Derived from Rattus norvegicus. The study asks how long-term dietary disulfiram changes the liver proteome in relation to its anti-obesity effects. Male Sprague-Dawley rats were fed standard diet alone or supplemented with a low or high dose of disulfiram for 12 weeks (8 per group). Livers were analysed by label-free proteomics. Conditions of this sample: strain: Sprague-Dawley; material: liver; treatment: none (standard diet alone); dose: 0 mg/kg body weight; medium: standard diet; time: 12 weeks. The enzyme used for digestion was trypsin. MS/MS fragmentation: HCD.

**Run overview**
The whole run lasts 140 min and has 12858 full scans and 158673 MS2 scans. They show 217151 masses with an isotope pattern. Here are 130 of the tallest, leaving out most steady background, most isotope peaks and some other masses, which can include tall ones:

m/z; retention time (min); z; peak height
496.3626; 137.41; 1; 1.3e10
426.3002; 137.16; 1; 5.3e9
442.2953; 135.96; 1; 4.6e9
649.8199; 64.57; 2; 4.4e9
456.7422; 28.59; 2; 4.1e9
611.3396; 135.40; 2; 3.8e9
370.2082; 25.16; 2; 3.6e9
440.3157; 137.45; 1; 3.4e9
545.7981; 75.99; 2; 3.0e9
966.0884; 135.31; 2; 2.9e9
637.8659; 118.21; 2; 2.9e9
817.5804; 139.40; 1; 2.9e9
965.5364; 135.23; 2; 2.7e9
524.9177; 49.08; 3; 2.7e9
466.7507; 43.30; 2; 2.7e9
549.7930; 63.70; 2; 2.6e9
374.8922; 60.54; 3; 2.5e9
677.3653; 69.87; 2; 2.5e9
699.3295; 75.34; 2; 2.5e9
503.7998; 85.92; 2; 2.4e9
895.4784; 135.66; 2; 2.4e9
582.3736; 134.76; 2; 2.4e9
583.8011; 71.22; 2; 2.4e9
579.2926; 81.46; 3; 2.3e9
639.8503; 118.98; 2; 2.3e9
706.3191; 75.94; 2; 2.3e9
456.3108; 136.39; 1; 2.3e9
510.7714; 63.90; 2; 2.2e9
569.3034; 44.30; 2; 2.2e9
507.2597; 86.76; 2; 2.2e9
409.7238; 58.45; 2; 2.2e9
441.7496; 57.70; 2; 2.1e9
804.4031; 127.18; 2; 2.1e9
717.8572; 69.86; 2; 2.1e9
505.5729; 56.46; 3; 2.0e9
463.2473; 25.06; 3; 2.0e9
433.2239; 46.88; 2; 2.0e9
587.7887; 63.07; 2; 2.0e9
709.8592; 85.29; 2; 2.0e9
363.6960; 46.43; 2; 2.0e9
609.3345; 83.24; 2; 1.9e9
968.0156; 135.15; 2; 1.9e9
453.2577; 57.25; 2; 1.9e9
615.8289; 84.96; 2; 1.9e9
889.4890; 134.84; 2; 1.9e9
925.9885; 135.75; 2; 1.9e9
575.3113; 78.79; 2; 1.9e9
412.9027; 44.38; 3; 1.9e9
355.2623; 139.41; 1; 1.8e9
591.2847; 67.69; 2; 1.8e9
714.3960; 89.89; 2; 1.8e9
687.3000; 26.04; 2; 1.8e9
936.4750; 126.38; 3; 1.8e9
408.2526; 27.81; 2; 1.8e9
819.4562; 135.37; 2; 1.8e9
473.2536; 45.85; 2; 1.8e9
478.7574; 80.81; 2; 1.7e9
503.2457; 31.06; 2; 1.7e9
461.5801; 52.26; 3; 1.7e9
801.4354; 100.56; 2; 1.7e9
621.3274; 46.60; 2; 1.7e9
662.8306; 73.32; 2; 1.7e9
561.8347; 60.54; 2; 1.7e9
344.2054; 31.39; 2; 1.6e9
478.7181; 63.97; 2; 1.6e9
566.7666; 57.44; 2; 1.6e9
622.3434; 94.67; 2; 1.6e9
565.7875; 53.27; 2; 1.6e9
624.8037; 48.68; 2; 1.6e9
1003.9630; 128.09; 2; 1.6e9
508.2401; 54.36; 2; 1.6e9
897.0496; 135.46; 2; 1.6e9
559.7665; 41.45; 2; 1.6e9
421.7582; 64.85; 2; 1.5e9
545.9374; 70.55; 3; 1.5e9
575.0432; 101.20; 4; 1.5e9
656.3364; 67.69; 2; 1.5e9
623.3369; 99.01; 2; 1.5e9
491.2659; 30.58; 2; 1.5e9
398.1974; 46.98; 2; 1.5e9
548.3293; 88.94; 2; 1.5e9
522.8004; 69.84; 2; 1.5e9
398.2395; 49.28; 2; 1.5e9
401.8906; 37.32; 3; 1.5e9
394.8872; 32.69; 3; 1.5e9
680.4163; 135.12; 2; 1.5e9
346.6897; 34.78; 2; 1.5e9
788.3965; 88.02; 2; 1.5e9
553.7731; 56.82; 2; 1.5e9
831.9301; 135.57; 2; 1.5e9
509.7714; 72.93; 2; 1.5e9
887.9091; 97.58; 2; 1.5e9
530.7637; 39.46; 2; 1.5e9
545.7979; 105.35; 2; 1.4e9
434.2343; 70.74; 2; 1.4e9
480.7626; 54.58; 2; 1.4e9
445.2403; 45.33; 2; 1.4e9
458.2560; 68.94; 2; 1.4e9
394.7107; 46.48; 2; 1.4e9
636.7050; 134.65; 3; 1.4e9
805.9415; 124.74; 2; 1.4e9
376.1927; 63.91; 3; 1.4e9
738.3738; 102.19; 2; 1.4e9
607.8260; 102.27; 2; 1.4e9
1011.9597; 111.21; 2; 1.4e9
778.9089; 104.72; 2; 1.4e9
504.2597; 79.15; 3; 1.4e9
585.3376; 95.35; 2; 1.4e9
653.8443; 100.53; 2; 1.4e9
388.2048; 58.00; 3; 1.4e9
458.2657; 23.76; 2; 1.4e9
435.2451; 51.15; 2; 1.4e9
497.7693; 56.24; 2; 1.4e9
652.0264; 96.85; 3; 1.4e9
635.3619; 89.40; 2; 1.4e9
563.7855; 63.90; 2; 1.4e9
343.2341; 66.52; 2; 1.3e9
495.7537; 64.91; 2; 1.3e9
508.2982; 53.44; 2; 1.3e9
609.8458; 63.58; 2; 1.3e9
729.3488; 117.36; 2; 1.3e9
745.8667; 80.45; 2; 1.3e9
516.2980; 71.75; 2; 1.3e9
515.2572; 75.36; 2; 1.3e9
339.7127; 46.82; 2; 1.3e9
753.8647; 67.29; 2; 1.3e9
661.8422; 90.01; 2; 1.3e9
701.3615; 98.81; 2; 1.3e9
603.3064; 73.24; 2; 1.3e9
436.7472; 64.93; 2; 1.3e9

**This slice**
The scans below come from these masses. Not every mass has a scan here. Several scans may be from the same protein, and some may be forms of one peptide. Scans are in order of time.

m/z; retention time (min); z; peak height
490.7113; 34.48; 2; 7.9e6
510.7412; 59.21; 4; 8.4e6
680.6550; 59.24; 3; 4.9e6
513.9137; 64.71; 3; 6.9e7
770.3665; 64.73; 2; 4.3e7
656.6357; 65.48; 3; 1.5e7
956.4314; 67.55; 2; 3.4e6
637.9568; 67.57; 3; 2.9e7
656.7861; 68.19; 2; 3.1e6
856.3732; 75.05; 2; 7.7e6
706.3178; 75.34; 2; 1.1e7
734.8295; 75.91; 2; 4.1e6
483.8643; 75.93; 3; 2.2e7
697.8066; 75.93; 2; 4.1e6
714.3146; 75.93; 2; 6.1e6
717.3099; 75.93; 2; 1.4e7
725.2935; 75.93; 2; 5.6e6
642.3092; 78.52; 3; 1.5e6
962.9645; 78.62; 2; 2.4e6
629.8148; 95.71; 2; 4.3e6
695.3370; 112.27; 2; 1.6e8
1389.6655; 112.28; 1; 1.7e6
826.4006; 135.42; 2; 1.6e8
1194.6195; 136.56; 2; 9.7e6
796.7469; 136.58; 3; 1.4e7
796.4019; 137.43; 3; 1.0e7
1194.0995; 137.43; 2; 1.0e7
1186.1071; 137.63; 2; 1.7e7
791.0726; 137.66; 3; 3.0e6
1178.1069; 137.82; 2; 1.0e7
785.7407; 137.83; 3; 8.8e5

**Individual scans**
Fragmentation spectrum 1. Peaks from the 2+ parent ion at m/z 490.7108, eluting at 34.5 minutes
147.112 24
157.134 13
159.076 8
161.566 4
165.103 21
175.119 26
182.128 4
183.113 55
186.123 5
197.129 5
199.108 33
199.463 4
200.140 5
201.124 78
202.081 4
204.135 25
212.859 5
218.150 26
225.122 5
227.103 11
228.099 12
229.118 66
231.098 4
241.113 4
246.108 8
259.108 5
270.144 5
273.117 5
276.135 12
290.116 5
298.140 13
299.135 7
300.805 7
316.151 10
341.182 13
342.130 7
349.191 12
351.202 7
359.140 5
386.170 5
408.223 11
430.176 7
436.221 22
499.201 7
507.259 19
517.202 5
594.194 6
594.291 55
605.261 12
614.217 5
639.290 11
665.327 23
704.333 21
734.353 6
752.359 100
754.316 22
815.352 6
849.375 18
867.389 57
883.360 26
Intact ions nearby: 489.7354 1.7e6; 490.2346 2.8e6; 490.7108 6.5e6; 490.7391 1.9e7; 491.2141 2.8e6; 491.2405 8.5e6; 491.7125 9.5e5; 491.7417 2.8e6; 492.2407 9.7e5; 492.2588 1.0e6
Best match: PEDC(cam)AGFGK
Confidence: 99%
Other candidates: none found
Interpreted peaks: 147.112 [y1+]; 186.123 [y2-H2O+]; 199.108 [a2+]; 204.135 [y2+]; 227.103 [b2+]; 342.130 [b3+]; 351.202 [y3+]; 408.223 [y4+]; 639.290 [y6+]; 754.316 [y7+]; 883.360 [y8+]

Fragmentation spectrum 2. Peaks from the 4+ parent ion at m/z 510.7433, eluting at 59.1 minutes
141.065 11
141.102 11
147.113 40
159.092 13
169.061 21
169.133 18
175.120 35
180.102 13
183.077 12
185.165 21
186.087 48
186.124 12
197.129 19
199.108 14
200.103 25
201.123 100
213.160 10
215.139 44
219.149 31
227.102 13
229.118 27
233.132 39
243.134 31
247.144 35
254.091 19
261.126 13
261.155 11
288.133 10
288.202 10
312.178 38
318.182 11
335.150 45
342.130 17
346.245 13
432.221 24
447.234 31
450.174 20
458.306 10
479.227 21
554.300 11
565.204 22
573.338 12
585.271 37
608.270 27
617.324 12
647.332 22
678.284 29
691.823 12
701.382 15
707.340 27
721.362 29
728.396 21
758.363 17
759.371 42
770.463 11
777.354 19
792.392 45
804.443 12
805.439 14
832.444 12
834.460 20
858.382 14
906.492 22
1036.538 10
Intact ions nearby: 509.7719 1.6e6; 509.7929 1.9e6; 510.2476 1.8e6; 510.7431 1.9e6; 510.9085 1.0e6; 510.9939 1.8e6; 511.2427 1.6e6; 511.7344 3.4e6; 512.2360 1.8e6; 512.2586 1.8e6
Best match: VFANPEDC(cam)AGFGKGEN(deam)AKK
Confidence: 95%
Other candidates: none found
Interpreted peaks: 147.113 [y1+]; 219.149 [a2+]; 247.144 [b2+]; 318.182 [b3+]; 346.245 [y3+]; 432.221 [b4+]; 554.300 [y11++]; 647.332 [y6+]; 691.823 [y13++]; 832.444 [y8+]; 1036.538 [y10+]

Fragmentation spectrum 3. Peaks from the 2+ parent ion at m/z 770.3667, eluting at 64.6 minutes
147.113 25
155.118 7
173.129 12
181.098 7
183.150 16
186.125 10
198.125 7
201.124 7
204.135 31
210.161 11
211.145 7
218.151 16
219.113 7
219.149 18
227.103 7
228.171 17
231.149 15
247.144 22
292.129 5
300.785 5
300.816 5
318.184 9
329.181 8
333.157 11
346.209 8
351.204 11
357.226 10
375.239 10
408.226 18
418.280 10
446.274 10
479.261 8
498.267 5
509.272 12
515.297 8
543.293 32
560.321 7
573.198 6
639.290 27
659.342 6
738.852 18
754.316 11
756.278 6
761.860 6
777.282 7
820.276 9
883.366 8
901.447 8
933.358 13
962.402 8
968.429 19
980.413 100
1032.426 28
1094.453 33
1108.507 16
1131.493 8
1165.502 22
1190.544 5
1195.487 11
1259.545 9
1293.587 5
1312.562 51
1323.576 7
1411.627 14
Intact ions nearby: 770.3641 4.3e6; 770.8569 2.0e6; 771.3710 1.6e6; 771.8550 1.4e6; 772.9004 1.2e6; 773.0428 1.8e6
Relative to scan 1, this peptide measures about 559.31 Da heavier. Shared peaks include that scan's y1+, y2+, y3+, y4+, y6+, y7+ and y8+. Shifted by that mass: scan 1's b3+ to 901.447 (b8+ here).
Best match: KVFANPEDC(cam)AGFGK
Confidence: 99%
Other candidates: none found
Interpreted peaks: 147.113 [y1+]; 186.125 [y2-H2O+]; 204.135 [y2+]; 210.161 [b2-H2O+]; 211.145 [b2-NH3+]; 219.113 [internal-FA]; 219.149 [internal-VF-CO]; 227.103 [internal-PE]; 228.171 [b2+]; 247.144 [internal-VF]; 318.184 [internal-VFA]; 333.157 [internal-FAN]; 351.204 [y3+]; 357.226 [b3-H2O+]; 375.239 [b3+]; 408.226 [y4+]; 418.280 [a4+]; 446.274 [b4+]; 479.261 [y5+]; 543.293 [b5-NH3+]; 560.321 [b5+]; 573.198 [internal-PEDC(cam)A]; 639.290 [y6+]; 754.316 [y7+]; 761.860 [p-NH3++]; 883.366 [y8+]; 901.447 [b8+]; 962.402 [y9-H2O+]; 980.413 [y9+]; 1094.453 [y10+]; 1165.502 [y11+]; 1312.562 [y12+]; 1411.627 [y13+]

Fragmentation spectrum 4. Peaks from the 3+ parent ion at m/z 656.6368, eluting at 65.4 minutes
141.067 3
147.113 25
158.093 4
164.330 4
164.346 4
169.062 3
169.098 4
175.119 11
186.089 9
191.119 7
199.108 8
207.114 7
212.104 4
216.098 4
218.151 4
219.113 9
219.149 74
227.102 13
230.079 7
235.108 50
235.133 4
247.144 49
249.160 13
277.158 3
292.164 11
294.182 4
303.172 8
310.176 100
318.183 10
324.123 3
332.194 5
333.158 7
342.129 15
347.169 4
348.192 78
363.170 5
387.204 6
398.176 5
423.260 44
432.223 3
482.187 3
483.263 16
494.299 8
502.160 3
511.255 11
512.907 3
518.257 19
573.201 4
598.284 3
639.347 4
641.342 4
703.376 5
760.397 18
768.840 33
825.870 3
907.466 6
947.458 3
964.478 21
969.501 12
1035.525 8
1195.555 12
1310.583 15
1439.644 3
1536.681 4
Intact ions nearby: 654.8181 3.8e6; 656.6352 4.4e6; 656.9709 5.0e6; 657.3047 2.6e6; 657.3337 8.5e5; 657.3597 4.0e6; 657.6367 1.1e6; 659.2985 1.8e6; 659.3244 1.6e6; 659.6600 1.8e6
Against scan 2, this peptide measures about 72.06 Da lighter. Recurring here: that scan's b2+, b3+, b4+ and y1+. Shifted by that mass: scan 2's y8+ to 760.397 (y7+ here), y10+ to 964.478 (y9+ here).
Best match: VFANPEDC(cam)AGFGK(cam)GENAK
Confidence: 75%
Other candidates: none of these (confidence 25%)
Interpreted peaks: 147.113 [y1+]; 218.151 [y2+]; 219.149 [a2+]; 247.144 [b2+]; 318.183 [b3+]; 332.194 [y3+]; 333.158 [internal-FAN]; 342.129 [internal-PED]; 432.223 [b4+]; 502.160 [internal-PEDC(cam)]; 518.257 [y5+]; 573.201 [internal-PEDC(cam)A]; 598.284 [y11++]; 703.376 [y6+]; 760.397 [y7+]; 768.840 [y14++]; 825.870 [y15++]; 907.466 [y8+]; 947.458 [y9-NH3+]; 964.478 [y9+]; 1035.525 [y10+]; 1195.555 [y11+]; 1310.583 [y12+]; 1439.644 [y13+]; 1536.681 [y14+]

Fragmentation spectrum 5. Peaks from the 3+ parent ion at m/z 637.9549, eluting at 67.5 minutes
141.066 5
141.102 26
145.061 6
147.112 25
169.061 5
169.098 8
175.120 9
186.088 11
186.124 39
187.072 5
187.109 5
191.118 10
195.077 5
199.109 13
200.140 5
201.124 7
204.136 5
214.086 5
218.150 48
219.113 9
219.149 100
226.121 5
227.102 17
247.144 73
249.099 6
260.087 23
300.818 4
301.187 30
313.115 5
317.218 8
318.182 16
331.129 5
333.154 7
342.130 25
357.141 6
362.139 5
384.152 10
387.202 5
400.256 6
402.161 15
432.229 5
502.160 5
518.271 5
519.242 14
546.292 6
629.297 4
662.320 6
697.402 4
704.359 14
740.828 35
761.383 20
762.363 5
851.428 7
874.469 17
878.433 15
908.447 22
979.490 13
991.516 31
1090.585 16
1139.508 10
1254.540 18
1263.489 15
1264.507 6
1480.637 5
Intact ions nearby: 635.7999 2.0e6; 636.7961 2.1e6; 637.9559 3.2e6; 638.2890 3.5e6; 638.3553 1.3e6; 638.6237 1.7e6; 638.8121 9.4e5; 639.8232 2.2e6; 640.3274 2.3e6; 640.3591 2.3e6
Relative to scan 2, this peptide measures about 128.10 Da lighter. Recurring here: scan 2's b2+, b3+, b4+ and y1+. Shifted by that mass: that scan's y3+ to 218.150 (y2+ here), y6+ to 519.242 (y5+ here), y8+ to 704.359 (y7+ here), y10+ to 908.447 (y9+ here).
Best match: VFANPEDC(cam)AGFGKGEN(deam)AK
Confidence: 98%
Other candidates: none found
Interpreted peaks: 147.112 [y1+]; 169.061 [internal-GE-H2O]; 186.088 [internal-AN]; 186.124 [internal-GK]; 187.072 [internal-GE]; 191.118 [internal-FA-CO]; 199.109 [internal-PE-CO]; 200.140 [y2-H2O+]; 201.124 [y2-NH3+]; 218.150 [y2+]; 219.113 [internal-FA]; 219.149 [a2+]; 227.102 [internal-PE]; 247.144 [b2+]; 318.182 [b3+]; 333.154 [internal-FAN]; 342.130 [internal-PED]; 432.229 [b4+]; 502.160 [internal-PEDC(cam)]; 519.242 [y5+]; 704.359 [y7+]; 740.828 [y14++]; 851.428 [y8+]; 908.447 [y9+]; 979.490 [y10+]; 1139.508 [y11+]; 1254.540 [y12+]; 1480.637 [y14+]

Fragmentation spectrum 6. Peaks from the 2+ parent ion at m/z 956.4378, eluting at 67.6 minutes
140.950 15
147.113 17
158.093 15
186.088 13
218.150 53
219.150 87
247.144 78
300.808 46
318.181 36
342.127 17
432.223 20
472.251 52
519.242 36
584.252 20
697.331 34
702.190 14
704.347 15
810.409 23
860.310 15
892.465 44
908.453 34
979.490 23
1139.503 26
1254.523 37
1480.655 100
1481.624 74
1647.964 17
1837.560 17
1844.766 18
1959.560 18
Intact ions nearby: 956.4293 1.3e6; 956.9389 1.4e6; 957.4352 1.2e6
The same neutral mass as scan 5, in a different charge state and at about the same time. The peaks in common include that scan's y2+, y5+, y7+, y9+, y10+, y11+, y12+ and y14+.
Best match: VFANPEDC(cam)AGFGKGEN(deam)AK
Confidence: 90%
Other candidates: none found
Interpreted peaks: 147.113 [y1+]; 158.093 [internal-AN-CO]; 186.088 [internal-AN]; 218.150 [y2+]; 219.150 [a2+]; 247.144 [b2+]; 318.181 [b3+]; 342.127 [internal-PED]; 432.223 [b4+]; 519.242 [y5+]; 704.347 [y7+]; 908.453 [y9+]; 979.490 [y10+]; 1139.503 [y11+]; 1254.523 [y12+]; 1480.655 [y14+]

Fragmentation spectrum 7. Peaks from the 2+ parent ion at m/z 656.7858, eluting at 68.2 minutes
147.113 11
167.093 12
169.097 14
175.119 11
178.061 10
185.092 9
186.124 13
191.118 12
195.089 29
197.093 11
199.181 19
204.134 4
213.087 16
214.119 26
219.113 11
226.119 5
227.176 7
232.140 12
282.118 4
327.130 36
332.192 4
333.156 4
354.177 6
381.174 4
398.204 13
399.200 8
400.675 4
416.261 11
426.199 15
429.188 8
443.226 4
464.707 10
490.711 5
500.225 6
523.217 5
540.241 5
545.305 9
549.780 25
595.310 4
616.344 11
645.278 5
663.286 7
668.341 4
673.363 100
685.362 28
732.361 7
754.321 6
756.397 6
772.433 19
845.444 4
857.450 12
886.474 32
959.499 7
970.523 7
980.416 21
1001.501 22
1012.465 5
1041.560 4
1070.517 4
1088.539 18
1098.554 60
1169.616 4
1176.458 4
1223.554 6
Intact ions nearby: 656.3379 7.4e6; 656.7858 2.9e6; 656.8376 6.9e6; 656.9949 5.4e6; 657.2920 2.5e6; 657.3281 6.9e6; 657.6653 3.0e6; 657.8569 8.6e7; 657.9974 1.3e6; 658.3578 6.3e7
Against scan 3, the neutral mass is about 227.16 Da lighter. Shared peaks include scan 3's y1+, y2+, y7+ and y9+. Shifted by that mass: that scan's b4+ to 219.113 (b2+ here), b5+ to 333.156 (b3+ here).
Best match: FANPEDC(cam)AGFGK
Confidence: 75%
Other candidates: none of these (confidence 25%)
Interpreted peaks: 147.113 [y1+]; 186.124 [y2-H2O+]; 191.118 [a2+]; 204.134 [y2+]; 219.113 [b2+]; 333.156 [b3+]; 490.711 [y9++]; 754.321 [y7+]; 980.416 [y9+]

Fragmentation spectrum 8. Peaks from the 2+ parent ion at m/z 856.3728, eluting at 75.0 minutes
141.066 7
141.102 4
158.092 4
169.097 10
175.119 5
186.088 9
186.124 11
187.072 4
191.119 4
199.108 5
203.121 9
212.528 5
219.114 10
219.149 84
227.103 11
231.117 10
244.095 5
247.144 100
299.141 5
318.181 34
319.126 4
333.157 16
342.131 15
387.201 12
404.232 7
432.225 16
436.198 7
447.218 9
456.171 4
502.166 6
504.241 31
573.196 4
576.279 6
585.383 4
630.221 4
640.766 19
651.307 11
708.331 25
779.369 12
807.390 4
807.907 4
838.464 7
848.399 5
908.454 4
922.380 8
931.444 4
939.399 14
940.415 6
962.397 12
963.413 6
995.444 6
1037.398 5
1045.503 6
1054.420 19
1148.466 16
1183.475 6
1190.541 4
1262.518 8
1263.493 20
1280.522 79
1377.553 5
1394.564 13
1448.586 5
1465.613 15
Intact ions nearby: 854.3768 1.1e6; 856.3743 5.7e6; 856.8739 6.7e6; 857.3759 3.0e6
Against scan 5, this peptide measures about 200.11 Da lighter. Shared peaks include that scan's b2+, b3+ and b4+. Shifted by that mass: that scan's y5+ to 319.126 (y3+ here), y7+ to 504.241 (y5+ here), y8+ to 651.307 (y6+ here), y9+ to 708.331 (y7+ here), y10+ to 779.369 (y8+ here).
Best match: VFANPEDC(cam)AGFGKGEN
Confidence: 99%
Other candidates: none found
Interpreted peaks: 158.092 [internal-AN-CO]; 186.088 [internal-AN]; 186.124 [internal-GK]; 187.072 [internal-GE]; 191.119 [internal-FA-CO]; 199.108 [internal-PE-CO]; 219.114 [internal-FA]; 219.149 [a2+]; 227.103 [internal-PE]; 244.095 [y2-H2O+]; 247.144 [b2+]; 318.181 [b3+]; 319.126 [y3+]; 333.157 [internal-FAN]; 342.131 [internal-PED]; 404.232 [a4+]; 432.225 [b4+]; 447.218 [y4+]; 456.171 [internal-NPED]; 504.241 [y5+]; 573.196 [internal-PEDC(cam)A]; 630.221 [internal-PEDC(cam)AG]; 640.766 [y12++]; 651.307 [y6+]; 708.331 [y7+]; 779.369 [y8+]; 922.380 [y9-NH3+]; 939.399 [y9+]; 1037.398 [y10-NH3+]; 1054.420 [y10+]; 1183.475 [y11+]; 1262.518 [y12-H2O+]; 1263.493 [y12-NH3+]; 1280.522 [y12+]; 1394.564 [y13+]; 1448.586 [y14-NH3+]; 1465.613 [y14+]

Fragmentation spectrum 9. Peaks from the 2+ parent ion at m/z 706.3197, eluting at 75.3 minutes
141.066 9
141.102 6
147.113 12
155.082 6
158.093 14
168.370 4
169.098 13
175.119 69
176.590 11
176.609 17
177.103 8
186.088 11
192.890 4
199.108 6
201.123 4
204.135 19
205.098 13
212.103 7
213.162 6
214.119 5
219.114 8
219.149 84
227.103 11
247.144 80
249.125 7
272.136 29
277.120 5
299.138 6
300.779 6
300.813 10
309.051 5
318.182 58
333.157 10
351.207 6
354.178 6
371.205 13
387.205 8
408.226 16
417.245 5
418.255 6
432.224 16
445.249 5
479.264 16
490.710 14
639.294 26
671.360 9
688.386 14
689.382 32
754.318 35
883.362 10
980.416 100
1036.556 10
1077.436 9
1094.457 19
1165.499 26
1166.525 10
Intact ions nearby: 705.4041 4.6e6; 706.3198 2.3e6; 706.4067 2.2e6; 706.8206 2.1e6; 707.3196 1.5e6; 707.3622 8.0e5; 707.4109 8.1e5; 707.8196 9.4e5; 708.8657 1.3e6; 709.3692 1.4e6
Compared with scan 3, this peptide measures about 128.09 Da lighter. Shared peaks include scan 3's y4+, y5+, y6+, y7+, y8+, y9+, y10+ and y11+. Shifted by that mass: that scan's b3+ to 247.144 (b2+ here), b4+ to 318.182 (b3+ here), b5+ to 432.224 (b4+ here).
Best match: VFANPEDC(cam)AGFGK
Confidence: 99%
Other candidates: none found
Interpreted peaks: 147.113 [y1+]; 158.093 [internal-AN-CO]; 177.103 [internal-GF-CO]; 186.088 [internal-AN]; 199.108 [internal-PE-CO]; 204.135 [y2+]; 205.098 [internal-GF]; 212.103 [internal-NP]; 219.114 [internal-FA]; 219.149 [a2+]; 227.103 [internal-PE]; 247.144 [b2+]; 318.182 [b3+]; 333.157 [internal-FAN]; 351.207 [y3+]; 408.226 [y4+]; 432.224 [b4+]; 479.264 [y5+]; 490.710 [y9++]; 639.294 [y6+]; 754.318 [y7+]; 883.362 [y8+]; 980.416 [y9+]; 1077.436 [y10-NH3+]; 1094.457 [y10+]; 1165.499 [y11+]

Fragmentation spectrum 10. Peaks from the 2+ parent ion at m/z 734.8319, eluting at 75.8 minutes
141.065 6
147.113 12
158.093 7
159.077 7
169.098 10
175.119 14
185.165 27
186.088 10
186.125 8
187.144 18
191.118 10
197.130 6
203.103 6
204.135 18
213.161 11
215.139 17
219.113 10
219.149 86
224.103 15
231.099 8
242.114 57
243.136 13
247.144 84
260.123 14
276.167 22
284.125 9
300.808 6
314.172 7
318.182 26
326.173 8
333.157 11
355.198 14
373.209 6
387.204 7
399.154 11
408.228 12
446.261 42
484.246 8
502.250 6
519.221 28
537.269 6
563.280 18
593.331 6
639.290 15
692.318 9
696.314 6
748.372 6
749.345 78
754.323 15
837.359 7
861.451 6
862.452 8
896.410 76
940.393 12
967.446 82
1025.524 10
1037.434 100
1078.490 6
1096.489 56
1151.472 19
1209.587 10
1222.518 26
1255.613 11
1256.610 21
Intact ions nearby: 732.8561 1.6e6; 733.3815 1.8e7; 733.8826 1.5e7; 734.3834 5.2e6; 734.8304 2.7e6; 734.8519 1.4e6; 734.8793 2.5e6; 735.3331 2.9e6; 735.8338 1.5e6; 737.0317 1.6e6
Against scan 9, this peptide measures about 57.02 Da heavier. Shared peaks include scan 9's b2+, b3+, y1+, y2+, y4+, y6+ and y7+. Moved by the same mass, divided by the ion's charge: scan 9's y8+ to 940.393, y9+ to 1037.434, y9++ to 519.221, y10+ to 1151.472, y11+ to 1222.518.
Best match: VFANPE(cam)DC(cam)AGFGK
Confidence: 75%
Other candidates: none of these (confidence 25%)
Interpreted peaks: 147.113 [y1+]; 186.125 [y2-H2O+]; 204.135 [y2+]; 219.149 [a2+]; 247.144 [b2+]; 318.182 [b3+]; 333.157 [internal-FAN]; 399.154 [internal-PE(cam)D]; 408.228 [y4+]; 519.221 [y9++]; 639.290 [y6+]; 754.323 [y7+]; 940.393 [y8+]; 1037.434 [y9+]; 1151.472 [y10+]; 1222.518 [y11+]

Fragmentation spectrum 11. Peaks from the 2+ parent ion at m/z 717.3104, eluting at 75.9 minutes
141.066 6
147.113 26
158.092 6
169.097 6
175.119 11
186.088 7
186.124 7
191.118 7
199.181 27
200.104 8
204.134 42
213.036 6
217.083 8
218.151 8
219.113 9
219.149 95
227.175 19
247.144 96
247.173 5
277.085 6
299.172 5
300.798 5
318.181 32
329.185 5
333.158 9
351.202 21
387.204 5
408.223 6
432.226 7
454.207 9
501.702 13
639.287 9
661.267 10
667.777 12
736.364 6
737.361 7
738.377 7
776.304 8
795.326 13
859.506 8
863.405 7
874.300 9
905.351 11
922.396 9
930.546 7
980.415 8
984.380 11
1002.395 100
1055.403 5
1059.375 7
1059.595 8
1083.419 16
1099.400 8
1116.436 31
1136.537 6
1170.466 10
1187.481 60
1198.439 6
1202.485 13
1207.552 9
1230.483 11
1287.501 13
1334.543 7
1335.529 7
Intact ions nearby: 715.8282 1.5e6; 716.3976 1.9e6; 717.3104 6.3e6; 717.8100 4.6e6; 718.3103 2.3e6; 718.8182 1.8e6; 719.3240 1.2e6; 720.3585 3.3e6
Against scan 9, the neutral mass is about 21.98 Da heavier. Recurring here: that scan's b2+, b3+, b4+, y1+, y2+, y3+, y4+ and y6+. Moved by the same mass, divided by the ion's charge: scan 9's y7+ to 776.304, y8+ to 905.351, y9+ to 1002.395, y9++ to 501.702, y10+ to 1116.436.
Best match: VFANPEDC(cam)AGFGK with a sodium ion in place of a proton (+21.982 Da); the site is not settled
Confidence: 90%
Other candidates: none found
Interpreted peaks: 147.113 [y1+]; 158.092 [internal-AN-CO]; 186.088 [internal-AN]; 186.124 [y2-H2O+]; 191.118 [internal-FA-CO]; 204.134 [y2+]; 219.113 [internal-FA]; 219.149 [a2+]; 247.144 [b2+]; 318.181 [b3+]; 333.158 [internal-FAN]; 351.202 [y3+]; 408.223 [y4+]; 432.226 [b4+]; 501.702 [y9++]; 639.287 [y6+]; 667.777 [y12++]; 776.304 [y7+]; 795.326 [b7+]; 905.351 [y8+]; 984.380 [y9-H2O+]; 1002.395 [y9+]; 1083.419 [b10+]; 1099.400 [y10-NH3+]; 1116.436 [y10+]; 1187.481 [y11+]; 1202.485 [a11+]; 1230.483 [b11+]; 1287.501 [b12+]; 1334.543 [y12+]

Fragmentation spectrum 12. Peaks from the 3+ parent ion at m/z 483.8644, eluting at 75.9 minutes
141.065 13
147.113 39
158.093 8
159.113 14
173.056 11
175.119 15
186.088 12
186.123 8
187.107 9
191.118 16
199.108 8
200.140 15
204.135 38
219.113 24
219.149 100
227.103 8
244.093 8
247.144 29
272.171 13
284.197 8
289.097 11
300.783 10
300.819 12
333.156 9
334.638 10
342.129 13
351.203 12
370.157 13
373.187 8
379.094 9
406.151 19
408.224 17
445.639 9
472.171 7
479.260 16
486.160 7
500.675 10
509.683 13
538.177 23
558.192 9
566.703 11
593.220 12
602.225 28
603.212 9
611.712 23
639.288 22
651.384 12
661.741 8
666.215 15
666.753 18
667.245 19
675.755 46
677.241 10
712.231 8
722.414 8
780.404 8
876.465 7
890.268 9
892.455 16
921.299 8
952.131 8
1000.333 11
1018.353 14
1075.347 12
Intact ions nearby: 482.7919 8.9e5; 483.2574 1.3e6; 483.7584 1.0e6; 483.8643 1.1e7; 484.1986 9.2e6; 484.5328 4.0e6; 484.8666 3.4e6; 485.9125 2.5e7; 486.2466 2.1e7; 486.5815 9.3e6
Compared with scan 9, the neutral mass is about 37.95 Da heavier. Recurring here: scan 9's b2+, y1+, y2+, y3+, y4+, y5+ and y6+. Shifted by that mass, divided by the ion's charge: that scan's y8+ to 921.299, y9+ to 1018.353, y9++ to 509.683.
Best match: VFANPEDC(cam)AGFGK plus a calcium ion in place of two protons (+37.947 Da), site not determined
Confidence: 90%
Other candidates: none found
Interpreted peaks: 147.113 [y1+]; 158.093 [internal-AN-CO]; 186.088 [internal-AN]; 186.123 [y2-H2O+]; 187.107 [y2-NH3+]; 191.118 [internal-FA-CO]; 204.135 [y2+]; 219.113 [internal-FA]; 219.149 [a2+]; 247.144 [b2+]; 289.097 [internal-C(cam)AG]; 333.156 [internal-FAN]; 351.203 [y3+]; 379.094 [internal-NPE(ca)]; 408.224 [y4+]; 479.260 [y5+]; 500.675 [y9-H2O++]; 509.683 [y9++]; 558.192 [y10-NH3++]; 566.703 [y10++]; 593.220 [y11-H2O++]; 602.225 [y11++]; 639.288 [y6+]; 666.753 [y12-H2O++]; 667.245 [y12-NH3++]; 675.755 [y12++]; 921.299 [y8+]; 1000.333 [y9-H2O+]; 1018.353 [y9+]

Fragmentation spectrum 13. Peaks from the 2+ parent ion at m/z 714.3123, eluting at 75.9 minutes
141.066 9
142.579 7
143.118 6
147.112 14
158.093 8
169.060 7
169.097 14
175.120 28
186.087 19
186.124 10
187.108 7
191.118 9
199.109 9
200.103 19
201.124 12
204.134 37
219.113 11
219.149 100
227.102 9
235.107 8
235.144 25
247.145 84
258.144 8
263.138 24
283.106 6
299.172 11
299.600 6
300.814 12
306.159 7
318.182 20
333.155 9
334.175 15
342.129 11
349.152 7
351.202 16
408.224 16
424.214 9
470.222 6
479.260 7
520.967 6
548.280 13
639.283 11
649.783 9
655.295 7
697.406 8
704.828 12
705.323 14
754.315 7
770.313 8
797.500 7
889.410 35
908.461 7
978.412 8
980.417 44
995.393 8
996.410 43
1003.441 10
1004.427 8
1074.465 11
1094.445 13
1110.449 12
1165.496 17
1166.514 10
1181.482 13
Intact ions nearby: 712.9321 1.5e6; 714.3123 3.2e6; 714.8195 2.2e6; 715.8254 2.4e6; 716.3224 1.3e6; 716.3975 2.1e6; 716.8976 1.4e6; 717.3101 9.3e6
Best match: VFANP(ox)EDC(cam)AGFGK
Confidence: 35%
Other candidates: none of these (confidence 65%)
Interpreted peaks: 147.112 [y1+]; 158.093 [internal-AN-CO]; 186.087 [internal-AN]; 186.124 [y2-H2O+]; 187.108 [y2-NH3+]; 191.118 [internal-FA-CO]; 204.134 [y2+]; 219.113 [internal-FA]; 219.149 [a2+]; 247.145 [b2+]; 318.182 [b3+]; 333.155 [internal-FAN]; 334.175 [y3-NH3+]; 351.202 [y3+]; 408.224 [y4+]; 479.260 [y5+]; 639.283 [y6+]; 705.323 [p-H2O++]; 754.315 [y7+]; 978.412 [y9-H2O+]; 996.410 [y9+]; 1110.449 [y10+]; 1181.482 [y11+]

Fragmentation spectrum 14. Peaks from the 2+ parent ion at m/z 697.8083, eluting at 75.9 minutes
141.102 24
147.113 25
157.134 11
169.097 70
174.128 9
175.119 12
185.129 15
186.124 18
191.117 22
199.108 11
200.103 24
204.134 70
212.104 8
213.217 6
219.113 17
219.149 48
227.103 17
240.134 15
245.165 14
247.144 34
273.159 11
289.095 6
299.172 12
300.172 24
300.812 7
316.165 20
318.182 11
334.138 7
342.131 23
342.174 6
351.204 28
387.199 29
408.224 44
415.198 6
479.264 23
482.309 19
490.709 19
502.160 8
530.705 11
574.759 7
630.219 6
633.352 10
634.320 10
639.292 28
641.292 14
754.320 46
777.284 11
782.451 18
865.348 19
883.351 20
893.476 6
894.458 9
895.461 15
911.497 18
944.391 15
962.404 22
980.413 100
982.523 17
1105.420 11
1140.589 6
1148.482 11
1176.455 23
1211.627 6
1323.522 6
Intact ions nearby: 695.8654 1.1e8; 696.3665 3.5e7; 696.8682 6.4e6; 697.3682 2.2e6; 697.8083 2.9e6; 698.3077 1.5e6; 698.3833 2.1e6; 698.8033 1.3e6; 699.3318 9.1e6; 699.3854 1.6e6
Relative to scan 9, the neutral mass is about 17.02 Da lighter. Shared peaks include that scan's y2+, y3+, y4+, y5+, y6+, y7+, y9+ and y9++. Moved by the same mass: that scan's b4+ to 415.198.
Best match: VFAN(-nh3)PEDC(cam)AGFGK
Confidence: 90%
Other candidates: none found
Interpreted peaks: 147.113 [y1+]; 186.124 [y2-H2O+]; 191.117 [internal-FA-CO]; 199.108 [internal-PE-CO]; 204.134 [y2+]; 219.113 [internal-FA]; 219.149 [a2+]; 227.103 [internal-PE]; 247.144 [b2+]; 289.095 [internal-C(cam)AG]; 300.172 [b3-H2O+]; 318.182 [b3+]; 342.131 [internal-PED]; 351.204 [y3+]; 408.224 [y4+]; 415.198 [b4+]; 479.264 [y5+]; 490.709 [y9++]; 502.160 [internal-PEDC(cam)]; 530.705 [y10-NH3++]; 630.219 [internal-PEDC(cam)AG]; 639.292 [y6+]; 641.292 [b6+]; 754.320 [y7+]; 865.348 [y8-H2O+]; 962.404 [y9-H2O+]; 980.413 [y9+]

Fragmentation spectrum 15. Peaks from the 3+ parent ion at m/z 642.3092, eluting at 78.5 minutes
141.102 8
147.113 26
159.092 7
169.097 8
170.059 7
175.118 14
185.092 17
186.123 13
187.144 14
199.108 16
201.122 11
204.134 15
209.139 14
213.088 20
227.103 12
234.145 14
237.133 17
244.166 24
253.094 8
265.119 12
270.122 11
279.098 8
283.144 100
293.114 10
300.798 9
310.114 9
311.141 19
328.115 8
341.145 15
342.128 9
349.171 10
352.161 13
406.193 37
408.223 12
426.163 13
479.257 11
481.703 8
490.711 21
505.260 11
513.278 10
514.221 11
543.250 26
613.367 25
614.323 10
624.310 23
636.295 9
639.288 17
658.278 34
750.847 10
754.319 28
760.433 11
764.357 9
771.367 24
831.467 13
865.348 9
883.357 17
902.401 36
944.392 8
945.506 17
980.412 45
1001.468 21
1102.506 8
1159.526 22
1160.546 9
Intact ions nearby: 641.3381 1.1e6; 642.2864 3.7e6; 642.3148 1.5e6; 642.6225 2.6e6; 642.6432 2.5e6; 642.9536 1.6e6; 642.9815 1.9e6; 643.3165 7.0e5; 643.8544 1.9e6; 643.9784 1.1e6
Best match: (cam)-LTNKVFANPEDC(cam)AGFGK
Confidence: 40%
Other candidates: LTNK(cam)VFANPEDC(cam)AGFGK (confidence 30%); none of these (confidence 30%)
Interpreted peaks (best match): 147.113 [y1+]; 186.123 [y2-H2O+]; 204.134 [y2+]; 244.166 [a2+]; 341.145 [internal-NPE]; 342.128 [internal-PED]; 408.223 [y4+]; 479.257 [y5+]; 481.703 [y9-H2O++]; 490.711 [y9++]; 513.278 [b9-NH3++]; 613.367 [b5+]; 639.288 [y6+]; 750.847 [b13-NH3++]; 754.319 [y7+]; 760.433 [b6+]; 831.467 [b7+]; 865.348 [y8-H2O+]; 883.357 [y8+]; 945.506 [b8+]; 980.412 [y9+]

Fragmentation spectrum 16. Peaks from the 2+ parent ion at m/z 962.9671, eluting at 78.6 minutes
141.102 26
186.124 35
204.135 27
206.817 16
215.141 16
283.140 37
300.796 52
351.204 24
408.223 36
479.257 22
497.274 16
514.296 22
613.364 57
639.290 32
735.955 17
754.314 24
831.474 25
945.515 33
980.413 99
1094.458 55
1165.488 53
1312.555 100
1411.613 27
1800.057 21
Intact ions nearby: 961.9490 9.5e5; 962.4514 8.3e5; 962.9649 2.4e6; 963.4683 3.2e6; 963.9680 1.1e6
Compared with scan 3, the neutral mass is about 385.20 Da heavier. Recurring here: scan 3's y5+, y6+, y7+, y9+, y10+, y11+, y12+ and y13+. Shifted by that mass: that scan's b2+ to 613.364 (b5+ here), b4+ to 831.474 (b7+ here), b5+ to 945.515 (b8+ here).
Best match: LTNK(cam)VFANPEDC(cam)AGFGK
Confidence: 65%
Other candidates: (cam)-LTNKVFANPEDC(cam)AGFGK (confidence 10%); none of these (confidence 25%)
Interpreted peaks (best match): 186.124 [y2-H2O+]; 204.135 [y2+]; 215.141 [b2+]; 283.140 [internal-ANP]; 351.204 [y3+]; 408.223 [y4+]; 479.257 [y5+]; 497.274 [b4-NH3+]; 514.296 [b4+]; 613.364 [b5+]; 639.290 [y6+]; 754.314 [y7+]; 831.474 [b7+]; 945.515 [b8+]; 980.413 [y9+]; 1094.458 [y10+]; 1165.488 [y11+]; 1312.555 [y12+]; 1411.613 [y13+]

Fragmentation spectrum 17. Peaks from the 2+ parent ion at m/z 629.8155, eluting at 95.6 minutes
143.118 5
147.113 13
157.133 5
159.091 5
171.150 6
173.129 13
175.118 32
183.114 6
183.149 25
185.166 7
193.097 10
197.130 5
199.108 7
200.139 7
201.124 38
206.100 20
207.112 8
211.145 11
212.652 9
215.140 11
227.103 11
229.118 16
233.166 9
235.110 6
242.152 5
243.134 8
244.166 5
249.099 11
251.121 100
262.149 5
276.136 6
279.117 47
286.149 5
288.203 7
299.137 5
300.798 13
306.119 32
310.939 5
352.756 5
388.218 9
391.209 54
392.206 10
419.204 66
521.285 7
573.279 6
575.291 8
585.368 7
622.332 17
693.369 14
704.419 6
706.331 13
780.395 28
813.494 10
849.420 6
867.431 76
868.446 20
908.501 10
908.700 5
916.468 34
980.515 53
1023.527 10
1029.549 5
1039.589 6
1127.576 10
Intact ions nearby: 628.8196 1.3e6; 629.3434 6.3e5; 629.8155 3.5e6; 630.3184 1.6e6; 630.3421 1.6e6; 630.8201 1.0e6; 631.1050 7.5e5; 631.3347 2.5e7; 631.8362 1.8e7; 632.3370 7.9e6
Best match: MFLSSATAFQR
Confidence: 99%
Other candidates: none found
Interpreted peaks: 175.118 [y1+]; 251.121 [a2+]; 279.117 [b2+]; 286.149 [y2-NH3+]; 392.206 [b3+]; 521.285 [y4+]; 622.332 [y5+]; 693.369 [y6+]; 780.395 [y7+]; 849.420 [y8-H2O+]; 867.431 [y8+]; 980.515 [y9+]; 1127.576 [y10+]

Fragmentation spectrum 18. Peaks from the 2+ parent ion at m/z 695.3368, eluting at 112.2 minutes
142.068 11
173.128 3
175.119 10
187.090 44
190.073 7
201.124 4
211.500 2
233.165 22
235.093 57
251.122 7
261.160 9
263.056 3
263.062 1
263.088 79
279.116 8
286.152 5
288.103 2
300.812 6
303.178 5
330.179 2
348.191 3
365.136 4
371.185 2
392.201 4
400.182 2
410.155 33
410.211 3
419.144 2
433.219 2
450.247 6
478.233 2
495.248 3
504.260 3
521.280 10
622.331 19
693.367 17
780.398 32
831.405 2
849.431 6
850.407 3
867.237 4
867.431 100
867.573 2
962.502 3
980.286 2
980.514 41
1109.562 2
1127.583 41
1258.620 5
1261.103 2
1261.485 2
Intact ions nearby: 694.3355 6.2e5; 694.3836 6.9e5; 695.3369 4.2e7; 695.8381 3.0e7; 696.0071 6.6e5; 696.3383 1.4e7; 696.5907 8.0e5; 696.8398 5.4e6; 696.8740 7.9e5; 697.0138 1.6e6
Against scan 17, this peptide measures about 131.04 Da heavier. Recurring here: that scan's y1+, y4+, y5+, y6+, y7+, y8+, y9+ and y10+. Moved by the same mass: that scan's b2+ to 410.155 (b3+ here).
Best match: MMFLSSATAFQR
Confidence: 99%
Other candidates: none found
Interpreted peaks: 173.128 [internal-LS-CO]; 175.119 [y1+]; 201.124 [internal-LS]; 233.165 [internal-FL-CO]; 235.093 [a2+]; 251.122 [internal-MF-CO]; 261.160 [internal-FL]; 263.088 [b2+]; 279.116 [internal-MF]; 286.152 [y2-NH3+]; 303.178 [y2+]; 330.179 [internal-FLS-H2O]; 348.191 [internal-FLS]; 392.201 [internal-MFL]; 410.155 [b3+]; 433.219 [y3-NH3+]; 450.247 [y3+]; 504.260 [y4-NH3+]; 521.280 [y4+]; 622.331 [y5+]; 693.367 [y6+]; 780.398 [y7+]; 849.431 [y8-H2O+]; 850.407 [y8-NH3+]; 867.431 [y8+]; 962.502 [y9-H2O+]; 980.514 [y9+]; 1109.562 [y10-H2O+]; 1127.583 [y10+]; 1258.620 [y11+]

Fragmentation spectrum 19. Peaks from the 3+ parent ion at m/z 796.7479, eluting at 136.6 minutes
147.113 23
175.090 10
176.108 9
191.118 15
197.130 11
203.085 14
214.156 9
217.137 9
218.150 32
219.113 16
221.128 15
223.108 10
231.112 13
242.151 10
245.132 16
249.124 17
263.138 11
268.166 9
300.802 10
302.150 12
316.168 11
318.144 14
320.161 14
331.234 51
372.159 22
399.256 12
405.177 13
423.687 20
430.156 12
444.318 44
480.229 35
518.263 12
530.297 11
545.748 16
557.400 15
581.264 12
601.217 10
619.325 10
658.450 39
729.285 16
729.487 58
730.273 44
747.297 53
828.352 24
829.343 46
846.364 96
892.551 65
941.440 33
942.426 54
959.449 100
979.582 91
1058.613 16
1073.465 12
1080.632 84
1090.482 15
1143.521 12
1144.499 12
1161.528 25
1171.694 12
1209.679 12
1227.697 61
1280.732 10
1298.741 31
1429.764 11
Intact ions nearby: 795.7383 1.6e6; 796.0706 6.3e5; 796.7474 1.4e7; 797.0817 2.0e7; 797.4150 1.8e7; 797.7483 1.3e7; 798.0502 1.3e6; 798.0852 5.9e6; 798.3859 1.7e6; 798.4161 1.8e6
Best match: QLM(ox)DNEVLMAFTSYATIILAK
Confidence: 99%
Other candidates: none found
Interpreted peaks: 147.113 [y1+]; 175.090 [internal-MA-CO]; 191.118 [internal-AF-CO]; 203.085 [internal-MA]; 214.156 [a2+]; 217.137 [internal-LM-CO]; 218.150 [y2+]; 219.113 [internal-AF]; 221.128 [internal-FT-CO]; 231.112 [internal-FT-H2O]; 242.151 [b2+]; 245.132 [internal-LM]; 249.124 [internal-FT]; 302.150 [internal-AFT-H2O]; 316.168 [internal-LMA]; 320.161 [internal-AFT]; 331.234 [y3+]; 372.159 [b3-NH3+]; 444.318 [y4+]; 557.400 [y5+]; 658.450 [y6+]; 729.285 [b6-H2O+]; 729.487 [y7+]; 730.273 [b6-NH3+]; 747.297 [b6+]; 828.352 [b7-H2O+]; 829.343 [b7-NH3+]; 846.364 [b7+]; 892.551 [y8+]; 941.440 [b8-H2O+]; 942.426 [b8-NH3+]; 959.449 [b8+]; 979.582 [y9+]; 1073.465 [b9-NH3+]; 1080.632 [y10+]; 1090.482 [b9+]; 1143.521 [b10-H2O+]; 1144.499 [b10-NH3+]; 1161.528 [b10+]; 1209.679 [y11-H2O+]; 1227.697 [y11+]; 1280.732 [y12-H2O+]; 1298.741 [y12+]; 1429.764 [y13+]

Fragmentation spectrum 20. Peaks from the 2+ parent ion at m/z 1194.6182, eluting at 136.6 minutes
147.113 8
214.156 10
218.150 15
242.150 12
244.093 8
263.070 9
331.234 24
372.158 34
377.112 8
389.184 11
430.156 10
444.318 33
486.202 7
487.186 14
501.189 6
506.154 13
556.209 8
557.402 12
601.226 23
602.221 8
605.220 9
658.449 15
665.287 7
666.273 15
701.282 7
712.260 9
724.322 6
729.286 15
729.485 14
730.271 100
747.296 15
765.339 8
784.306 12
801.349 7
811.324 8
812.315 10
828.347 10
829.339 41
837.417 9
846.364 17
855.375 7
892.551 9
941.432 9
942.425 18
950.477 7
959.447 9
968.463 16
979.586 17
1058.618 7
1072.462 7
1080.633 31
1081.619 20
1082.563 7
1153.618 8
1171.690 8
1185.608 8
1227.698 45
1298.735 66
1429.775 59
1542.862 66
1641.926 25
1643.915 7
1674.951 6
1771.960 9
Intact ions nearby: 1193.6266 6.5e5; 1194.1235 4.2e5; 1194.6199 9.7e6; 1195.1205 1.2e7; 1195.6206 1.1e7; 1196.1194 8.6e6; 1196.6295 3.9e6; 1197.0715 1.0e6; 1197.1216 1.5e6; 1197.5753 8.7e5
Same neutral mass as scan 19, at another charge and at about the same time. Recurring here: scan 19's y6+, y7+, y8+, y9+, y10+, y11+, y12+ and y13+.
Best match: QLM(ox)DNEVLMAFTSYATIILAK
Confidence: 99%
Other candidates: none found
Interpreted peaks: 147.113 [y1+]; 214.156 [a2+]; 218.150 [y2+]; 242.150 [b2+]; 244.093 [internal-NE]; 263.070 [internal-M(ox)D]; 331.234 [y3+]; 372.158 [b3-NH3+]; 377.112 [internal-M(ox)DN]; 389.184 [b3+]; 444.318 [y4+]; 486.202 [b4-H2O+]; 487.186 [b4-NH3+]; 506.154 [internal-M(ox)DNE]; 557.402 [y5+]; 601.226 [b5-NH3+]; 658.449 [y6+]; 729.286 [b6-H2O+]; 729.485 [y7+]; 730.271 [b6-NH3+]; 747.296 [b6+]; 828.347 [b7-H2O+]; 829.339 [b7-NH3+]; 846.364 [b7+]; 892.551 [y8+]; 941.432 [b8-H2O+]; 942.425 [b8-NH3+]; 959.447 [b8+]; 979.586 [y9+]; 1080.633 [y10+]; 1185.608 [p-H2O++]; 1227.698 [y11+]; 1298.735 [y12+]; 1429.775 [y13+]; 1542.862 [y14+]; 1641.926 [y15+]

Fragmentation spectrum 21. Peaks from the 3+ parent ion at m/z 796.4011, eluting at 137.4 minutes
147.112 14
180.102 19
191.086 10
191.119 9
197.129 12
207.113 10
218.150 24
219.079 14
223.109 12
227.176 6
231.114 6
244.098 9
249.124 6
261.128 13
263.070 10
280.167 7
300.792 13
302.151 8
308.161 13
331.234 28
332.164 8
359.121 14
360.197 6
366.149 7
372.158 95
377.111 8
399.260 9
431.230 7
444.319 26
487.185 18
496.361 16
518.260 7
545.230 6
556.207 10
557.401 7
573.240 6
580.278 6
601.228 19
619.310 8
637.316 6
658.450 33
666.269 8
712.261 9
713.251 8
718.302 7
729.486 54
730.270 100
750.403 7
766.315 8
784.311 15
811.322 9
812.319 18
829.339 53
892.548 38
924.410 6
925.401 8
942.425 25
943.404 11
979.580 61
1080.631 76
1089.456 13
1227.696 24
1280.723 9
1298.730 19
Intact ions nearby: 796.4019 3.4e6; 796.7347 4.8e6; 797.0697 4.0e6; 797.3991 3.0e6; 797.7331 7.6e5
Relative to scan 20, the neutral mass is about 1.04 Da lighter. Shared peaks include scan 20's y5+, y6+, y7+, y8+, y9+, y10+, y11+ and y12+.
Best match: (pyro)-QLM(ox)DNEVLM(ox)AFTSYATIILAK
Confidence: 99%
Other candidates: none found
Interpreted peaks: 147.112 [y1+]; 191.086 [internal-M(ox)A-CO]; 197.129 [a2+]; 207.113 [b2-H2O+]; 218.150 [y2+]; 219.079 [internal-M(ox)A]; 227.176 [internal-II]; 231.114 [internal-FT-H2O]; 249.124 [internal-FT]; 261.128 [internal-LM(ox)]; 263.070 [internal-M(ox)D]; 308.161 [b3-CH4SO+]; 331.234 [y3+]; 332.164 [internal-LM(ox)A]; 359.121 [internal-DNE]; 360.197 [internal-VLM(ox)]; 366.149 [internal-M(ox)AF]; 372.158 [b3+]; 377.111 [internal-M(ox)DN]; 399.260 [internal-ATII]; 431.230 [internal-VLM(ox)A]; 444.319 [y4+]; 487.185 [b4+]; 557.401 [y5+]; 601.228 [b5+]; 658.450 [y6+]; 666.269 [b6-CH4SO+]; 712.261 [b6-H2O+]; 713.251 [b6-NH3+]; 729.486 [y7+]; 730.270 [b6+]; 811.322 [b7-H2O+]; 812.319 [b7-NH3+]; 829.339 [b7+]; 892.548 [y8+]; 924.410 [b8-H2O+]; 925.401 [b8-NH3+]; 942.425 [b8+]; 979.580 [y9+]; 1080.631 [y10+]; 1089.456 [b9+]; 1227.696 [y11+]; 1280.723 [y12-H2O+]; 1298.730 [y12+]

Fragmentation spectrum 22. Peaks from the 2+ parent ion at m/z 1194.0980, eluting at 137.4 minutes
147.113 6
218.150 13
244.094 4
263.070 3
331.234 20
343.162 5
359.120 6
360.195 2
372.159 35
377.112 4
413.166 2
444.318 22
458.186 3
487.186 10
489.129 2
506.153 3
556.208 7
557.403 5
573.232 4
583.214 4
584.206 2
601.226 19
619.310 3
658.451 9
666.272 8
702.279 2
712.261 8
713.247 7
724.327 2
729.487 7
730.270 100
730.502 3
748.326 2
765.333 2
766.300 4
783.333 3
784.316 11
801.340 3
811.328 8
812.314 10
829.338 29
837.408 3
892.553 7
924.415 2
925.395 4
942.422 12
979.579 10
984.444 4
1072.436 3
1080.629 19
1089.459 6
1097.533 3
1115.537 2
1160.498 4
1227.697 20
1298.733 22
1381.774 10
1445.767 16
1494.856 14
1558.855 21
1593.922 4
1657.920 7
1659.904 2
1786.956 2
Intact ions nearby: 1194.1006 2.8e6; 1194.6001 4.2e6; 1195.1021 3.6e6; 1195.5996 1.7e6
The same neutral mass as scan 21, at another charge and at about the same time. Recurring here: scan 21's y5+, y6+, y7+, y8+, y9+, y10+, y11+ and y12+.
Best match: (pyro)-QLM(ox)DNEVLM(ox)AFTSYATIILAK
Confidence: 99%
Other candidates: none found
Interpreted peaks: 147.113 [y1+]; 218.150 [y2+]; 244.094 [internal-NE]; 263.070 [internal-M(ox)D]; 331.234 [y3+]; 343.162 [internal-NEV]; 359.120 [internal-DNE]; 360.195 [internal-VLM(ox)]; 372.159 [b3+]; 377.112 [internal-M(ox)DN]; 444.318 [y4+]; 458.186 [internal-DNEV]; 487.186 [b4+]; 506.153 [internal-M(ox)DNE]; 557.403 [y5+]; 573.232 [a5+]; 583.214 [b5-H2O+]; 584.206 [b5-NH3+]; 601.226 [b5+]; 658.451 [y6+]; 666.272 [b6-CH4SO+]; 702.279 [a6+]; 712.261 [b6-H2O+]; 713.247 [b6-NH3+]; 729.487 [y7+]; 730.270 [b6+]; 801.340 [a7+]; 811.328 [b7-H2O+]; 812.314 [b7-NH3+]; 829.338 [b7+]; 892.553 [y8+]; 924.415 [b8-H2O+]; 925.395 [b8-NH3+]; 942.422 [b8+]; 979.579 [y9+]; 1072.436 [b9-NH3+]; 1080.629 [y10+]; 1089.459 [b9+]; 1160.498 [b10+]; 1227.697 [y11+]; 1298.733 [y12+]; 1381.774 [y13-CH4SO+]; 1445.767 [y13+]; 1494.856 [y14-CH4SO+]; 1558.855 [y14+]; 1593.922 [y15-CH4SO+]; 1657.920 [y15+]; 1786.956 [y16+]

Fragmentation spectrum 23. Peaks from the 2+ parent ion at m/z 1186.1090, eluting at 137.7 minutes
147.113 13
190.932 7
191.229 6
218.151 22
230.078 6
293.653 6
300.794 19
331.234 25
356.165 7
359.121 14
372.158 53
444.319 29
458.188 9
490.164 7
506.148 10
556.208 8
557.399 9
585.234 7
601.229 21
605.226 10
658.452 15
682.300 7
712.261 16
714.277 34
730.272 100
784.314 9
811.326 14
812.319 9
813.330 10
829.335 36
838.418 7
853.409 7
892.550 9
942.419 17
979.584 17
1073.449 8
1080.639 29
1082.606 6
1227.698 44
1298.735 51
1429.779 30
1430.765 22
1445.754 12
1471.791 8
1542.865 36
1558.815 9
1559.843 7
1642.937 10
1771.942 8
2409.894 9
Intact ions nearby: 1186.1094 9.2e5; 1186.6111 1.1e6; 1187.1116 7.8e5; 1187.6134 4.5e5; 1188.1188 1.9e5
Against scan 22, this peptide measures about 15.98 Da lighter. Recurring here: scan 22's y4+, y5+, y6+, y8+, y9+, y10+, y11+ and y12+. Moved by the same mass: scan 22's y13+ to 1429.779, y14+ to 1542.865.
Best match: (pyro)-QLM(ox)DNEVLMAFTSYATIILAK
Confidence: 90%
Other candidates: none found
Interpreted peaks: 147.113 [y1+]; 218.151 [y2+]; 230.078 [internal-DN]; 331.234 [y3+]; 359.121 [internal-DNE]; 372.158 [b3+]; 444.319 [y4+]; 458.188 [internal-DNEV]; 557.399 [y5+]; 601.229 [b5+]; 658.452 [y6+]; 712.261 [b6-H2O+]; 730.272 [b6+]; 811.326 [b7-H2O+]; 812.319 [b7-NH3+]; 829.335 [b7+]; 892.550 [y8+]; 942.419 [b8+]; 979.584 [y9+]; 1080.639 [y10+]; 1227.698 [y11+]; 1298.735 [y12+]; 1429.779 [y13+]; 1542.865 [y14+]

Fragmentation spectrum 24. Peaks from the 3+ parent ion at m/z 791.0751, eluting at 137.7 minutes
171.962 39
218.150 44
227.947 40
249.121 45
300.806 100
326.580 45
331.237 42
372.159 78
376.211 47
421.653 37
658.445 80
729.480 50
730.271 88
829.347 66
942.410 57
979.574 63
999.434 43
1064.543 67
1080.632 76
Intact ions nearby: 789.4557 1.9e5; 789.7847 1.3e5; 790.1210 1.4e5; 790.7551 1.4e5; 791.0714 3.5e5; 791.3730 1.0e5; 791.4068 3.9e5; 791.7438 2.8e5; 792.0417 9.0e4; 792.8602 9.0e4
The same neutral mass as scan 23, in a different charge state and at about the same time. Recurring here: that scan's b6+, b7+, b8+, y2+, y3+, y6+, y9+ and y10+.
Best match: (pyro)-QLM(ox)DNEVLMAFTSYATIILAK
Confidence: 90%
Other candidates: none found
Interpreted peaks: 218.150 [y2+]; 249.121 [internal-FT]; 331.237 [y3+]; 372.159 [b3+]; 658.445 [y6+]; 729.480 [y7+]; 730.271 [b6+]; 829.347 [b7+]; 942.410 [b8+]; 979.574 [y9+]; 1080.632 [y10+]

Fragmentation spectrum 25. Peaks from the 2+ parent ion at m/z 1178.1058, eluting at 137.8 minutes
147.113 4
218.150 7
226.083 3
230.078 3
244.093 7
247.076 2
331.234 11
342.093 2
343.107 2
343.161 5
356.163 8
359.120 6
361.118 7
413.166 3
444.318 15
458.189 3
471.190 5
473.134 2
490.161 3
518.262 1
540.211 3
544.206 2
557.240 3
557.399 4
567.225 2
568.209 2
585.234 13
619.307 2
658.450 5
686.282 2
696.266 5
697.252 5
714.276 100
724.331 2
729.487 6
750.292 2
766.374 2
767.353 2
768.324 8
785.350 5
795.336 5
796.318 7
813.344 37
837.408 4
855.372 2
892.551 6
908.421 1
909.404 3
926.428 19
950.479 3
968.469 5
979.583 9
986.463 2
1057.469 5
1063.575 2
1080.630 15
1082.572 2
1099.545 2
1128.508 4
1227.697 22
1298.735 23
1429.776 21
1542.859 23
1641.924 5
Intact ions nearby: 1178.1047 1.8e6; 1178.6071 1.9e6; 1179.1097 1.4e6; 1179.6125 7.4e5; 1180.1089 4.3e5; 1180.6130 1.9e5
Against scan 23, this peptide measures about 16.01 Da lighter. Recurring here: that scan's y6+, y8+, y9+, y10+, y11+, y12+, y13+ and y14+. Moved by the same mass: scan 23's b5+ to 585.234, b6+ to 714.276, b7+ to 813.344, b8+ to 926.428.
Best match: (pyro)-QLMDNEVLMAFTSYATIILAK
Confidence: 99%
Other candidates: none found
Interpreted peaks: 147.113 [y1+]; 218.150 [y2+]; 226.083 [internal-NE-H2O]; 230.078 [internal-DN]; 244.093 [internal-NE]; 247.076 [internal-MD]; 331.234 [y3+]; 343.161 [internal-NEV]; 356.163 [b3+]; 359.120 [internal-DNE]; 361.118 [internal-MDN]; 444.318 [y4+]; 458.189 [internal-DNEV]; 471.190 [b4+]; 490.161 [internal-MDNE]; 557.240 [a5+]; 557.399 [y5+]; 567.225 [b5-H2O+]; 568.209 [b5-NH3+]; 585.234 [b5+]; 658.450 [y6+]; 686.282 [a6+]; 696.266 [b6-H2O+]; 697.252 [b6-NH3+]; 714.276 [b6+]; 729.487 [y7+]; 785.350 [a7+]; 795.336 [b7-H2O+]; 796.318 [b7-NH3+]; 813.344 [b7+]; 892.551 [y8+]; 908.421 [b8-H2O+]; 909.404 [b8-NH3+]; 926.428 [b8+]; 979.583 [y9+]; 1057.469 [b9+]; 1080.630 [y10+]; 1128.508 [b10+]; 1227.697 [y11+]; 1298.735 [y12+]; 1429.776 [y13+]; 1542.859 [y14+]; 1641.924 [y15+]

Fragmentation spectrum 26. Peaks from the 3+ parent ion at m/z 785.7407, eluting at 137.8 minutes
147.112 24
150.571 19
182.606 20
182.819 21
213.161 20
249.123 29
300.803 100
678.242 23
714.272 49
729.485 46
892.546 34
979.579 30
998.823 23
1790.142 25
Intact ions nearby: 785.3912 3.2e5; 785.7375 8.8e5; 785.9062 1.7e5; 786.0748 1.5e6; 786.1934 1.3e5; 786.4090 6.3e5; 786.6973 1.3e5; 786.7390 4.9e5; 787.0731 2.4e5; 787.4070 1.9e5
The same neutral mass as scan 25, in a different charge state and at about the same time. Shared peaks include scan 25's b6+, y1+, y7+, y8+ and y9+.
Best match: (pyro)-QLMDNEVLMAFTSYATIILAK
Confidence: 90%
Other candidates: none found
Interpreted peaks: 147.112 [y1+]; 714.272 [b6+]; 729.485 [y7+]; 892.546 [y8+]; 979.579 [y9+]

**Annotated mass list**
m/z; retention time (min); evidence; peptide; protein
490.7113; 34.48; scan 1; PEDC(cam)AGFGK; Mgst1
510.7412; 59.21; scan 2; VFANPEDC(cam)AGFGKGEN(deam)AKK; Mgst1
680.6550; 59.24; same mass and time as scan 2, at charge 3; VFANPEDC(cam)AGFGKGEN(deam)AKK; Mgst1
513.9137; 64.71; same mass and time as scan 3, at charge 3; KVFANPEDC(cam)AGFGK; Mgst1
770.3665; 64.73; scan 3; KVFANPEDC(cam)AGFGK; Mgst1
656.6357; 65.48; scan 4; VFANPEDC(cam)AGFGK(cam)GENAK (uncertain); Mgst1, if the peptide is right
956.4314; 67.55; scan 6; VFANPEDC(cam)AGFGKGEN(deam)AK; Mgst1
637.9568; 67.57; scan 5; VFANPEDC(cam)AGFGKGEN(deam)AK; Mgst1
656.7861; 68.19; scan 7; FANPEDC(cam)AGFGK (uncertain); Mgst1, if the peptide is right
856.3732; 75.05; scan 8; VFANPEDC(cam)AGFGKGEN; Mgst1
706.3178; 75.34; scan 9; VFANPEDC(cam)AGFGK; Mgst1
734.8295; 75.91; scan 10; VFANPE(cam)DC(cam)AGFGK (uncertain); Mgst1, if the peptide is right
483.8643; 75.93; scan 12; VFANPEDC(cam)AGFGK plus a calcium ion in place of two protons (+37.947 Da), site not determined; Mgst1
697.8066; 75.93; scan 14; VFAN(-nh3)PEDC(cam)AGFGK; Mgst1
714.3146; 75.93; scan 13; VFANP(ox)EDC(cam)AGFGK (only a guess); Mgst1, if the peptide is right
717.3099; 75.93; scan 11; VFANPEDC(cam)AGFGK, carrying a sodium ion in place of a proton (+21.982 Da) at an undetermined site; Mgst1
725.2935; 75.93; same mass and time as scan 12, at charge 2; VFANPEDC(cam)AGFGK + a calcium ion in place of two protons (+37.947 Da) (site open); Mgst1
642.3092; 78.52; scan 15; (cam)-LTNKVFANPEDC(cam)AGFGK (only a guess); Mgst1, if the peptide is right
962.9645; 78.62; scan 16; LTNK(cam)VFANPEDC(cam)AGFGK (uncertain); Mgst1, if the peptide is right
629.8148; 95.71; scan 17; MFLSSATAFQR; Mgst1
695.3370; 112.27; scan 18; MMFLSSATAFQR; Mgst1
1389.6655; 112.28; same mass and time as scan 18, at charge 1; MMFLSSATAFQR; Mgst1
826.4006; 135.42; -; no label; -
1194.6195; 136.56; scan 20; QLM(ox)DNEVLMAFTSYATIILAK; Mgst1
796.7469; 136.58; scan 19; QLM(ox)DNEVLMAFTSYATIILAK; Mgst1
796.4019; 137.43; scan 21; (pyro)-QLM(ox)DNEVLM(ox)AFTSYATIILAK; Mgst1
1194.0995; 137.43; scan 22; (pyro)-QLM(ox)DNEVLM(ox)AFTSYATIILAK; Mgst1
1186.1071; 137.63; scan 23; (pyro)-QLM(ox)DNEVLMAFTSYATIILAK; Mgst1
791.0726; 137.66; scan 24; (pyro)-QLM(ox)DNEVLMAFTSYATIILAK; Mgst1
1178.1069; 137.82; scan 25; (pyro)-QLMDNEVLMAFTSYATIILAK; Mgst1
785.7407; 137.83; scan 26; (pyro)-QLMDNEVLMAFTSYATIILAK; Mgst1

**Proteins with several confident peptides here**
- Scans 1, 2, 3, 5, 6, 8, 9, 11, 12, 14, 17, 18, 19, 20, 21, 22, 23, 24, 25 and 26: 9 peptides of Microsomal glutathione S-transferase 1 (Mgst1, P08011). These scans cover residues 6-38 and 42-61 of its 155 residues. Scans 4, 7, 10, 13, 15 and 16 may belong here too.